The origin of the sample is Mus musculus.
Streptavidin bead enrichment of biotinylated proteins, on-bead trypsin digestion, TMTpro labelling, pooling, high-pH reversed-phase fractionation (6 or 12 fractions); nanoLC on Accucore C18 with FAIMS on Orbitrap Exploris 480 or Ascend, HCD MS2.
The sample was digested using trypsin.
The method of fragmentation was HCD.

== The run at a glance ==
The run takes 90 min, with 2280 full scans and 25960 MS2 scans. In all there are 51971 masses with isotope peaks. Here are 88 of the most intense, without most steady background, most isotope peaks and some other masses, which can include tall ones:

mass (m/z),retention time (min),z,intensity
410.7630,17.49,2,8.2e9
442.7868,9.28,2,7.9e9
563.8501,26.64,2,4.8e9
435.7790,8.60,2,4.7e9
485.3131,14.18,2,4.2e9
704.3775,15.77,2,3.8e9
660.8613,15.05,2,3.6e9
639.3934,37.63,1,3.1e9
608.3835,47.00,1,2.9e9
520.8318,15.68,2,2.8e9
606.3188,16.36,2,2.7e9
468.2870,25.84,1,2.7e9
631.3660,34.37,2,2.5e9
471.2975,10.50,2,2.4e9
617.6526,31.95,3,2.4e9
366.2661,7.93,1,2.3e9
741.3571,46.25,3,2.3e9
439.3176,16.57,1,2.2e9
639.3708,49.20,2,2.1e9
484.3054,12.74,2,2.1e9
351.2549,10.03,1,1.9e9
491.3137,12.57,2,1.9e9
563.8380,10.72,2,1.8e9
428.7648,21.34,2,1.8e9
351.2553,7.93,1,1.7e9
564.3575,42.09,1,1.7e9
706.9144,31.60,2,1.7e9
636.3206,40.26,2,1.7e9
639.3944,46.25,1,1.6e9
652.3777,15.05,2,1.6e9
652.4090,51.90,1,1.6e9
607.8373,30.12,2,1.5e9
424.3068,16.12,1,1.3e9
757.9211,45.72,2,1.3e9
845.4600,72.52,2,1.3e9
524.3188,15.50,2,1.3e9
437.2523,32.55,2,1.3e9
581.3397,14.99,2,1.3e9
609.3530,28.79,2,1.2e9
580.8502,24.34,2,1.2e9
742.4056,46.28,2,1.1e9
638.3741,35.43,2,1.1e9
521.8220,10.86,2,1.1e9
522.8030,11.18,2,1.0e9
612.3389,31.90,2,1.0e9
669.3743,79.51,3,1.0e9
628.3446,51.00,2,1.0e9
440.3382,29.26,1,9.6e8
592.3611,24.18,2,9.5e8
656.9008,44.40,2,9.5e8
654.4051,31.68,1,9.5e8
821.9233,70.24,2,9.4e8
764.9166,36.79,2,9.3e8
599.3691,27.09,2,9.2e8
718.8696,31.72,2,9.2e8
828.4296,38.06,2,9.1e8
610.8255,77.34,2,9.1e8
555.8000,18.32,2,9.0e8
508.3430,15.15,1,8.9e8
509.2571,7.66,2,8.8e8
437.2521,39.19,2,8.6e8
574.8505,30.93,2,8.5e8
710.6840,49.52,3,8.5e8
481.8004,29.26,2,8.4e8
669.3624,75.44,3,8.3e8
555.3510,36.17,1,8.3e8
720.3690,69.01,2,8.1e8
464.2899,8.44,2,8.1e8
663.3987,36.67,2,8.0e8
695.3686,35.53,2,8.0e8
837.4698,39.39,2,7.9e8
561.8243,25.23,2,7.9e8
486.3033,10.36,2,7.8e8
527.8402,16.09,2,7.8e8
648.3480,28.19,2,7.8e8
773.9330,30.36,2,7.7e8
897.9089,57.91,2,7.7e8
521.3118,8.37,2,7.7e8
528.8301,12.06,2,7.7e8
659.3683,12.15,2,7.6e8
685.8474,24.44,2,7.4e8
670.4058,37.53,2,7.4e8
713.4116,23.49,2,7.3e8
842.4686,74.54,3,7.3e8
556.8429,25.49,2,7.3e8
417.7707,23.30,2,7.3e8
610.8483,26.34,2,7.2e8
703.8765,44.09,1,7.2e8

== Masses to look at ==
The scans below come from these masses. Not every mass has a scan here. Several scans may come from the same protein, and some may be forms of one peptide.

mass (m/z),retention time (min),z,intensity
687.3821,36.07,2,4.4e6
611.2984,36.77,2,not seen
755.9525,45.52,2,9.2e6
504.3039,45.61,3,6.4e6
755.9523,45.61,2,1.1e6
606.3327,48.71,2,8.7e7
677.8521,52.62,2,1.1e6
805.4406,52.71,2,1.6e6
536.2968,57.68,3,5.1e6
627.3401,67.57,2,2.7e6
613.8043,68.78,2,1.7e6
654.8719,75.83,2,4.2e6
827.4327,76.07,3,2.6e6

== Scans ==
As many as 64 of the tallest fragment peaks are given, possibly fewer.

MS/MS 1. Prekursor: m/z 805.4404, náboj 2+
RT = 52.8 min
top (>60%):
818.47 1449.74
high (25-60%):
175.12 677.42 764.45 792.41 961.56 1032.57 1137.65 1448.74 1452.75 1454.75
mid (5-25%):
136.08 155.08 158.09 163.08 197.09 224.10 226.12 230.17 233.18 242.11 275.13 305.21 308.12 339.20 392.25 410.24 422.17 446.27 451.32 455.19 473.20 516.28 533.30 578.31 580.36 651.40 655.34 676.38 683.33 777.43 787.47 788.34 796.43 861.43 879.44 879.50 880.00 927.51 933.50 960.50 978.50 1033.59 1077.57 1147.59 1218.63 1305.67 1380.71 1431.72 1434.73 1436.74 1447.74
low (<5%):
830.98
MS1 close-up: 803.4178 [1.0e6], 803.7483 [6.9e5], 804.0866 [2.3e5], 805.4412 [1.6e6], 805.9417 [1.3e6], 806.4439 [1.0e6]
Proposed peptide: [+304.2071]-SADVDSVVSGTLR [firm]
From: Delta-1-pyrroline-5-carboxylate dehydrogenase, mitochondrial (Aldh4a1, Q8CHT0)
Annotated peaks: 158.09: y_1-NH3; 175.12: y_1; 305.21: intact tag; 392.25: b_1; 446.27: y_4; 516.28: y_5-NH3; 533.30: y_5; 578.31: b_3; 792.41: b_5; 796.43: precursor-H2O++; 818.47: y_8; 861.43: b_6-H2O; 879.44: b_6; 933.50: y_9; 960.50: b_7-H2O; 978.50: b_7; 1032.57: y_10; 1077.57: b_8; 1147.59: y_11; 1218.63: y_12

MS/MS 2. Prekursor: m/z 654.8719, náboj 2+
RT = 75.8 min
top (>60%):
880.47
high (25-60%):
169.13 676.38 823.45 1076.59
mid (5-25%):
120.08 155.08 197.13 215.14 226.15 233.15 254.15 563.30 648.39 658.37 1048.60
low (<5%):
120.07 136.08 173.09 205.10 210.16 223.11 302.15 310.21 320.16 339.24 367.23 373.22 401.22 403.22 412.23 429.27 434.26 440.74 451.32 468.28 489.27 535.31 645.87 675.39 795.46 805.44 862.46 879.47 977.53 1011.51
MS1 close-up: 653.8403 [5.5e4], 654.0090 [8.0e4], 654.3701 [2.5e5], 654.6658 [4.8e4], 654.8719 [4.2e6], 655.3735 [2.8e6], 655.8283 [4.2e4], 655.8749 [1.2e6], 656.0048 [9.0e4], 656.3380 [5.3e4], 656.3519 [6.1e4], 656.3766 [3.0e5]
Proposed peptide: [+304.2071]-EEIFGPVLT [firm]
From: Delta-1-pyrroline-5-carboxylate dehydrogenase, mitochondrial (Aldh4a1, Q8CHT0)
Annotated peaks: 120.07: y_1; 120.08: imm. F; 155.08: internal GP; 169.13: internal PV-CO; 197.13: internal PV; 205.10: internal FG; 215.14: y_2-H2O; 233.15: y_2; 254.15: internal GPV; 302.15: internal FGP; 310.21: internal PVL; 367.23: internal GPVL; 401.22: internal FGPV; 429.27: y_4; 434.26: b_1; 468.28: y_5-H2O; 535.31: a_2; 563.30: b_2; 645.87: precursor-H2O++; 648.39: a_3; 658.37: b_3-H2O; 676.38: b_3; 795.46: a_4; 805.44: b_4-H2O; 823.45: b_4; 862.46: b_5-H2O; 880.47: b_5; 977.53: b_6; 1048.60: a_7; 1076.59: b_7

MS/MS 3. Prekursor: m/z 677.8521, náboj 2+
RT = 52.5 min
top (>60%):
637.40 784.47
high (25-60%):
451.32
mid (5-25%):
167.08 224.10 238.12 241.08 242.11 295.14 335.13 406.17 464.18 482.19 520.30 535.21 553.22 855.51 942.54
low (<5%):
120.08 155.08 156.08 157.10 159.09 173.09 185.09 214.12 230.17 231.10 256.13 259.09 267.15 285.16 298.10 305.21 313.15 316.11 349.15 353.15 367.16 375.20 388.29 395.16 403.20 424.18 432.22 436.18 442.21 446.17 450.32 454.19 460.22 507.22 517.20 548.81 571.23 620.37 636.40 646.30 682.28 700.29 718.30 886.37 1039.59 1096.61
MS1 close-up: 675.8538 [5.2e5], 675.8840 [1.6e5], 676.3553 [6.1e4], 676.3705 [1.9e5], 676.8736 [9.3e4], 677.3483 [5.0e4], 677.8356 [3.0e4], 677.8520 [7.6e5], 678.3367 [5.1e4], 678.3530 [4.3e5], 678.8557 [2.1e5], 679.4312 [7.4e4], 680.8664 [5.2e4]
Proposed peptide: EEGPSAFWK[+304.2071] [firm]
From: Electrogenic aspartate/glutamate antiporter SLC25A12, mitochondrial (Slc25a12, Q8BH59)
Annotated peaks: 120.08: imm. F; 155.08: internal GP; 157.10: internal PS-CO; 159.09: imm. W; 167.08: internal PS-H2O; 185.09: internal PS; 224.10: internal GPS-H2O; 231.10: a_2; 238.12: internal PSA-H2O; 241.08: b_2-H2O; 242.11: internal GPS; 256.13: internal PSA; 259.09: b_2; 298.10: b_3-H2O; 305.21: intact tag; 313.15: internal GPSA; 316.11: b_3; 395.16: b_4-H2O; 403.20: internal PSAF; 451.32: y_1; 482.19: b_5-H2O; 520.30: y_6++; 548.81: y_7++; 553.22: b_6-H2O; 571.23: b_6; 620.37: y_2-NH3; 637.40: y_2; 700.29: b_7-H2O; 718.30: b_7; 784.47: y_3; 855.51: y_4; 886.37: b_8-H2O; 942.54: y_5; 1039.59: y_6; 1096.61: y_7

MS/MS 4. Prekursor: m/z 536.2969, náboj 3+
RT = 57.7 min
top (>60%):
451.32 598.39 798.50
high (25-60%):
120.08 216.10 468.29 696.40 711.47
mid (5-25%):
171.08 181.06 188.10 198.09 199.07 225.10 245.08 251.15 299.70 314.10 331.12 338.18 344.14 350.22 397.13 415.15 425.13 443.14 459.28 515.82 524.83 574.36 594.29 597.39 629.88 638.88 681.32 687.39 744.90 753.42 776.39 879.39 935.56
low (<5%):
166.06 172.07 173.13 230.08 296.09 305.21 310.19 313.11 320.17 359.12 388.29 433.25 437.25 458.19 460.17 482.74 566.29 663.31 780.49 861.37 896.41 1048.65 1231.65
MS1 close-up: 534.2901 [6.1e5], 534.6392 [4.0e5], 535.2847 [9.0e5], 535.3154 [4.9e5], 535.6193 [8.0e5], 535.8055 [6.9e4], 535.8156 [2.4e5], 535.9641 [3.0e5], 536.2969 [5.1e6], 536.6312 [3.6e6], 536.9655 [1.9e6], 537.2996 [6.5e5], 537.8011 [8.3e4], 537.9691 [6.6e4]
Proposed peptide: TNDEVIHSIFK[+304.2071] [firm]
From: Transportin-3 (Tnpo3, Q6P2B1)
Annotated peaks: 120.08: imm. F; 188.10: a_2; 198.09: b_2-H2O; 199.07: b_2-NH3; 216.10: b_2; 225.10: internal HS; 230.08: internal ND; 245.08: internal DE; 251.15: internal IH; 299.70: y_2++; 305.21: intact tag; 313.11: b_3-H2O; 314.10: b_3-NH3; 320.17: internal IHS-H2O; 331.12: b_3; 338.18: internal IHS; 344.14: internal DEV; 350.22: internal VIH; 359.12: internal NDE; 437.25: internal VIHS; 443.14: b_4-NH3; 451.32: y_1; 458.19: internal NDEV; 459.28: y_5-H2O++; 460.17: b_4; 468.29: y_5++; 515.82: y_6-H2O++; 524.83: y_6++; 574.36: y_7++; 598.39: y_2; 629.88: y_8-H2O++; 638.88: y_8++; 687.39: y_9-H2O++; 696.40: y_9++; 711.47: y_3; 744.90: y_10-NH3++; 753.42: y_10++; 780.49: y_4-H2O; 798.50: y_4; 879.39: b_8-NH3; 896.41: b_8; 935.56: y_5; 1048.65: y_6

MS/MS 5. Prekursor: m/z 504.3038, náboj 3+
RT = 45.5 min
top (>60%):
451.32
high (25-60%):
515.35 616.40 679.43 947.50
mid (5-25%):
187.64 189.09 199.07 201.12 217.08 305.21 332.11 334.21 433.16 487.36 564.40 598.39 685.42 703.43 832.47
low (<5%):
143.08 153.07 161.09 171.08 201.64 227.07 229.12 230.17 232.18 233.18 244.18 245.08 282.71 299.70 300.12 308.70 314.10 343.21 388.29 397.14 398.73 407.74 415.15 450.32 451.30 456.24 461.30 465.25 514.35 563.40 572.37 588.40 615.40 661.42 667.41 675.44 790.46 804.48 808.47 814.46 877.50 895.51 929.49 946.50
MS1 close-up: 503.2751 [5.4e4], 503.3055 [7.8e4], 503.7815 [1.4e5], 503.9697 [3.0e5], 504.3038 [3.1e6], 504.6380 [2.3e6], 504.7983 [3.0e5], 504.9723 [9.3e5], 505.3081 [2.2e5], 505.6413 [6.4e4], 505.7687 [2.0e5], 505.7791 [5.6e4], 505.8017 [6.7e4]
Proposed peptide: [+304.2071]-PITSEDIK[+304.2071] [firm]
From: ATP-dependent 6-phosphofructokinase, muscle type (Pfkm, P47857)
Annotated peaks: 161.09: internal TS-CO; 171.08: internal TS-H2O; 189.09: internal TS; 199.07: internal SE-H2O; 201.12: internal DI-CO; 217.08: internal SE; 227.07: internal ED-H2O; 229.12: internal DI; 245.08: internal ED; 282.71: y_2++; 305.21: intact tag; 314.10: internal SED-H2O; 332.11: internal SED; 433.16: internal TSED; 451.32: y_1; 487.36: a_2; 515.35: b_2; 564.40: y_2; 588.40: a_3; 598.39: b_3-H2O; 616.40: b_3; 661.42: y_3-H2O; 675.44: a_4; 679.43: y_3; 685.42: b_4-H2O; 703.43: b_4; 790.46: y_4-H2O; 804.48: a_5; 808.47: y_4; 814.46: b_5-H2O; 832.47: b_5; 877.50: y_5-H2O; 895.51: y_5; 929.49: b_6-H2O; 947.50: b_6

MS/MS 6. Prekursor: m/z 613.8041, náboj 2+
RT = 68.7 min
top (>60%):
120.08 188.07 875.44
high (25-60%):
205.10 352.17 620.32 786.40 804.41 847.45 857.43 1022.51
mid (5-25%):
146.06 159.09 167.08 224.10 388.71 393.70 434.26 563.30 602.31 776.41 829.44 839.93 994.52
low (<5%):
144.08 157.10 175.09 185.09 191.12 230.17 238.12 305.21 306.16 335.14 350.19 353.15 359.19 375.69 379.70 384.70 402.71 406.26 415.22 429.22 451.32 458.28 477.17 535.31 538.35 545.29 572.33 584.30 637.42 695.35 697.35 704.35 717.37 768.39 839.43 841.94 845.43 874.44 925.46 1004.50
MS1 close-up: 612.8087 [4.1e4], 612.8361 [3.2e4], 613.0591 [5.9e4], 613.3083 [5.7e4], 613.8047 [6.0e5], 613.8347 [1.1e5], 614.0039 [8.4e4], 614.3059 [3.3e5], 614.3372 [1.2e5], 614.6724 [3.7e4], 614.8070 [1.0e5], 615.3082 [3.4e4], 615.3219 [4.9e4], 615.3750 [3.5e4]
Proposed peptide: [+304.2071]-EEGPSAFW [firm]
From: Electrogenic aspartate/glutamate antiporter SLC25A12, mitochondrial (Slc25a12, Q8BH59)
Annotated peaks: 120.08: imm. F; 157.10: internal PS-CO; 159.09: imm. W; 167.08: internal PS-H2O; 185.09: internal PS; 205.10: y_1; 305.21: intact tag; 352.17: y_2; 406.26: a_1; 434.26: b_1; 535.31: a_2; 545.29: b_2-H2O; 563.30: b_2; 602.31: b_3-H2O; 620.32: b_3; 717.37: b_4; 776.41: a_5; 786.40: b_5-H2O; 804.41: b_5; 847.45: a_6; 857.43: b_6-H2O; 875.44: b_6; 994.52: a_7; 1004.50: b_7-H2O; 1022.51: b_7

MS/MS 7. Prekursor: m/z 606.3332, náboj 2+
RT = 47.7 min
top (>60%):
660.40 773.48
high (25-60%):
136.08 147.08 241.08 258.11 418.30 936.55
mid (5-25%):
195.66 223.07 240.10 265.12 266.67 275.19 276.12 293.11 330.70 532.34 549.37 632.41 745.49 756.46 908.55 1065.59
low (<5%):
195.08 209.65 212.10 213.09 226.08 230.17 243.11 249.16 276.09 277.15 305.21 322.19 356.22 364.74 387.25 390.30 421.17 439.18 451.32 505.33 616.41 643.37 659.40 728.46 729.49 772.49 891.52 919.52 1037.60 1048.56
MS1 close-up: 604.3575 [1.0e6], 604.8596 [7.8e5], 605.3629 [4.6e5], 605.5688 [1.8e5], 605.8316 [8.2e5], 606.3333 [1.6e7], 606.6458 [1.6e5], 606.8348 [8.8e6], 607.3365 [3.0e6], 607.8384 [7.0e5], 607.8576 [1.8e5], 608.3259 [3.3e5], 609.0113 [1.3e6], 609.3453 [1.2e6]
Proposed peptide: [+304.2071]-INQLYEQ [firm]
From: Fermitin family homolog 2 (Fermt2, Q8CIB5) (or a close relative)
Annotated peaks: 136.08: imm. Y; 147.08: y_1; 243.11: internal NQ; 249.16: internal LY-CO; 258.11: y_2-H2O; 265.12: internal YE-CO; 276.12: y_2; 277.15: internal LY; 293.11: internal YE; 305.21: intact tag; 390.30: a_1; 418.30: b_1; 421.17: y_3-H2O; 439.18: y_3; 532.34: b_2; 632.41: a_3; 643.37: b_3-NH3; 660.40: b_3; 745.49: a_4; 756.46: b_4-NH3; 773.48: b_4; 908.55: a_5; 919.52: b_5-NH3; 936.55: b_5; 1037.60: a_6; 1048.56: b_6-NH3; 1065.59: b_6

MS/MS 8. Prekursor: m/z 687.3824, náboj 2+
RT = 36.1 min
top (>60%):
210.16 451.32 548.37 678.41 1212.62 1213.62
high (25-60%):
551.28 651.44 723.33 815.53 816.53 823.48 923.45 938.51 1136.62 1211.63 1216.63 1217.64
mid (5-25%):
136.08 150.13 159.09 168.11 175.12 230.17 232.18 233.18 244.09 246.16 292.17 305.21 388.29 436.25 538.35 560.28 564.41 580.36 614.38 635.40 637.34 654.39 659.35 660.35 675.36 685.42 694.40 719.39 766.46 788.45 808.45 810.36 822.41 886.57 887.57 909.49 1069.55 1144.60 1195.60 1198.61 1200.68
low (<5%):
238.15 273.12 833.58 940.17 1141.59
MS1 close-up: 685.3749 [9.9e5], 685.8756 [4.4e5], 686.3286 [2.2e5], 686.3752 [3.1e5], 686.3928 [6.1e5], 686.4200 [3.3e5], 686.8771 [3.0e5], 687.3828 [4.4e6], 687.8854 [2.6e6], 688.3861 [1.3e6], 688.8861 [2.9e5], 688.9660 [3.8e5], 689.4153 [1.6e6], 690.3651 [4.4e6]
Proposed peptide: [+304.2071]-MDGDVTK[+304.2071] [firm]
From: Leptin receptor (Lepr, P48356)
Annotated peaks: 305.21: intact tag; 436.25: b_1; 451.32: y_1; 551.28: b_2; 651.44: y_3; 723.33: b_4; 766.46: y_4; 823.48: y_5; 923.45: b_6; 938.51: y_6

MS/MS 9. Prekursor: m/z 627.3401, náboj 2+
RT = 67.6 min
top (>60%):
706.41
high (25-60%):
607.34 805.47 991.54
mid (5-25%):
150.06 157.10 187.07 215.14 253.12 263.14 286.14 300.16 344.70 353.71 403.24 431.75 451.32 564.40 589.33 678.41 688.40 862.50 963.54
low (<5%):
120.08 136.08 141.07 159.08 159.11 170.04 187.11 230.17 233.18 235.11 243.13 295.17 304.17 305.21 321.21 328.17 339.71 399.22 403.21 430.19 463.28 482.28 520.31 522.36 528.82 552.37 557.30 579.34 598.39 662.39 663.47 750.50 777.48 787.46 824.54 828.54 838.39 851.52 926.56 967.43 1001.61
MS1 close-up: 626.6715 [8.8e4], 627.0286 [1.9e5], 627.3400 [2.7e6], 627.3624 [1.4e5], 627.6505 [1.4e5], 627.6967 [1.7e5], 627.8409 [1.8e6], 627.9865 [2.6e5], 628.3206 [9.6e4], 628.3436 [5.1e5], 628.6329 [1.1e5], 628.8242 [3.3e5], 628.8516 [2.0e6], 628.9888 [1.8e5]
Proposed peptide: [+304.2071]-GTGSVVGELM [firm]
From: Electrogenic aspartate/glutamate antiporter SLC25A12, mitochondrial (Slc25a12, Q8BH59)
Annotated peaks: 141.07: internal TG-H2O; 150.06: y_1; 157.10: internal VG; 159.08: internal TG; 159.11: internal SV-CO; 187.07: internal GE; 187.11: internal SV; 215.14: internal EL-CO; 243.13: internal EL; 263.14: y_2; 286.14: internal VGE; 300.16: internal GEL; 305.21: intact tag; 399.22: internal VGEL; 463.28: b_2; 520.31: b_3; 579.34: a_4; 589.33: b_4-H2O; 607.34: b_4; 678.41: a_5; 688.40: b_5-H2O; 706.41: b_5; 777.48: a_6; 787.46: b_6-H2O; 805.47: b_6; 862.50: b_7; 963.54: a_8; 991.54: b_8

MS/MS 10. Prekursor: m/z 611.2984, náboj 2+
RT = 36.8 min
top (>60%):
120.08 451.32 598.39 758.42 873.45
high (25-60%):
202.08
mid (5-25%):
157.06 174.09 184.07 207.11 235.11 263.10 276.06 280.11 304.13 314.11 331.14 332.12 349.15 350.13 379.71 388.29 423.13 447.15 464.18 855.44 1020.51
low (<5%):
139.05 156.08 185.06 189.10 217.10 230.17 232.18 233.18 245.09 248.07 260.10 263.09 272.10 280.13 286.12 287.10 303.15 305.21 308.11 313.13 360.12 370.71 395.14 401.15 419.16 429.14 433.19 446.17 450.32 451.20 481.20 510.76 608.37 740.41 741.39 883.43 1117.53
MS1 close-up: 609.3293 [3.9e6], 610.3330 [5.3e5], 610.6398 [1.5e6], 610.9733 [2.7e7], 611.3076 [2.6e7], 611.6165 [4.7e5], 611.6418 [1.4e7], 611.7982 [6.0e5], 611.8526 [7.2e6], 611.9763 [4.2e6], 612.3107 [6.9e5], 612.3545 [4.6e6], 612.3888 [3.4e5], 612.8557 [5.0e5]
Proposed peptide: NSFDC[+57.0215]FK[+304.2071] [firm]
From: Electrogenic aspartate/glutamate antiporter SLC25A12, mitochondrial (Slc25a12, Q8BH59) (or a close relative)
Annotated peaks: 120.08: imm. F; 174.09: a_2; 184.07: b_2-H2O; 185.06: b_2-NH3; 202.08: b_2; 207.11: internal SF-CO; 217.10: internal SF-H2O; 235.11: internal SF; 248.07: internal DC[+57.0215]-CO; 263.10: internal FD; 276.06: internal DC[+57.0215]; 280.11: internal C[+57.0215]F-CO; 305.21: intact tag; 308.11: internal C[+57.0215]F; 331.14: b_3-H2O; 332.12: b_3-NH3; 349.15: b_3; 350.13: internal SFD; 423.13: internal FDC[+57.0215]; 446.17: b_4-H2O; 447.15: b_4-NH3; 451.32: y_1; 464.18: b_4; 510.76: y_5++; 598.39: y_2; 740.41: y_3-H2O; 741.39: y_3-NH3; 758.42: y_3; 855.44: y_4-H2O; 873.45: y_4; 1020.51: y_5

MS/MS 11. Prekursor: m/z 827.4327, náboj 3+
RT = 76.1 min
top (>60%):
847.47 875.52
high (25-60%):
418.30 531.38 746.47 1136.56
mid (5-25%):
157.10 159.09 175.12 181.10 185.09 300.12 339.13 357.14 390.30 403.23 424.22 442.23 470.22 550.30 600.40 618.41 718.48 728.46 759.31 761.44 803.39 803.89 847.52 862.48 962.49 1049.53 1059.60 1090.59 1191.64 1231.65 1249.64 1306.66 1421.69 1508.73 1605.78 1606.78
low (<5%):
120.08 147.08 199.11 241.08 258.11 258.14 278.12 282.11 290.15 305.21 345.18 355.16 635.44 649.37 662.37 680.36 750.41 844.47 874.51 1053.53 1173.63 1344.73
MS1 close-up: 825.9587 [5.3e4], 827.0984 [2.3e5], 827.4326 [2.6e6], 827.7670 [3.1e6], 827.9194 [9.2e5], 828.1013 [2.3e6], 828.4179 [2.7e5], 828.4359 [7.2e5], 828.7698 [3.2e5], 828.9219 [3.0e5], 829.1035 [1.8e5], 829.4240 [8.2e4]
Proposed peptide: [+304.2071]-LLSQEPSN[+0.9840]GISSDPTVFLDR [firm]
From: Transportin-3 (Tnpo3, Q6P2B1)
Annotated peaks: 120.08: imm. F; 157.10: internal PS-CO; 175.12: y_1; 181.10: internal PT-H2O; 185.09: internal PS; 199.11: internal PT; 258.11: internal QE; 258.14: internal GIS; 282.11: internal PSN[+0.9840]-H2O; 290.15: y_2; 300.12: internal PSN[+0.9840]; 305.21: intact tag; 345.18: internal GISS; 355.16: internal QEP; 357.14: internal PSN[+0.9840]G; 390.30: a_1; 403.23: y_3; 418.30: b_1; 470.22: internal PSN[+0.9840]GI; 531.38: b_2; 550.30: y_4; 600.40: b_3-H2O; 618.41: b_3; 649.37: y_5; 718.48: a_4; 728.46: b_4-H2O; 746.47: b_4; 750.41: y_6; 803.39: y_15++; 803.89: y_15++ M+1; 847.47: y_7; 847.52: a_5; 875.52: b_5; 962.49: y_8; 1049.53: y_9; 1059.60: b_7; 1136.56: y_10; 1231.65: b_9; 1249.64: y_11; 1306.66: y_12; 1344.73: b_10; 1421.69: y_13; 1508.73: y_14; 1605.78: y_15; 1606.78: y_15 M+1

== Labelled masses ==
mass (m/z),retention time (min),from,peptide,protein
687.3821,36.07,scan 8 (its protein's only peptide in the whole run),[+304.2071]-MDGDVTK[+304.2071],Lepr (rests on one peptide)
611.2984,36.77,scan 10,NSFDC[+57.0215]FK[+304.2071],Slc25a12 (or a close relative)
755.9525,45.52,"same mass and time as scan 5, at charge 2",[+304.2071]-PITSEDIK[+304.2071],Pfkm
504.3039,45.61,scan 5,[+304.2071]-PITSEDIK[+304.2071],Pfkm
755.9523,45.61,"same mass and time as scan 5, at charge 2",[+304.2071]-PITSEDIK[+304.2071],Pfkm
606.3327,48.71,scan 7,[+304.2071]-INQLYEQ,Fermt2 (or a close relative)
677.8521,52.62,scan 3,EEGPSAFWK[+304.2071],Slc25a12
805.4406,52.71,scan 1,[+304.2071]-SADVDSVVSGTLR,Aldh4a1
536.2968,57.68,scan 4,TNDEVIHSIFK[+304.2071],Tnpo3
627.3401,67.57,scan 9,[+304.2071]-GTGSVVGELM,Slc25a12
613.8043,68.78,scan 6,[+304.2071]-EEGPSAFW,Slc25a12
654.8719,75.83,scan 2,[+304.2071]-EEIFGPVLT,Aldh4a1
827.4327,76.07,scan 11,[+304.2071]-LLSQEPSN[+0.9840]GISSDPTVFLDR,Tnpo3

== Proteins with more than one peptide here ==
- Scans 1 and 2: 2 peptides of Delta-1-pyrroline-5-carboxylate dehydrogenase, mitochondrial (Aldh4a1, Q8CHT0). These scans cover residues 325-337 and 445-453 of its 562 residues.
- Scans 3, 6, 9 and 10: 4 peptides of Electrogenic aspartate/glutamate antiporter SLC25A12, mitochondrial (Slc25a12, Q8BH59). These scans cover residues 359-368, 371-377 and 570-578 of its 677 residues. 1 of the peptides could also come from a close relative.
- Scans 4 and 11: 2 peptides of Transportin-3 (Tnpo3, Q6P2B1). These scans cover residues 356-366 and 595-614 of its 923 residues.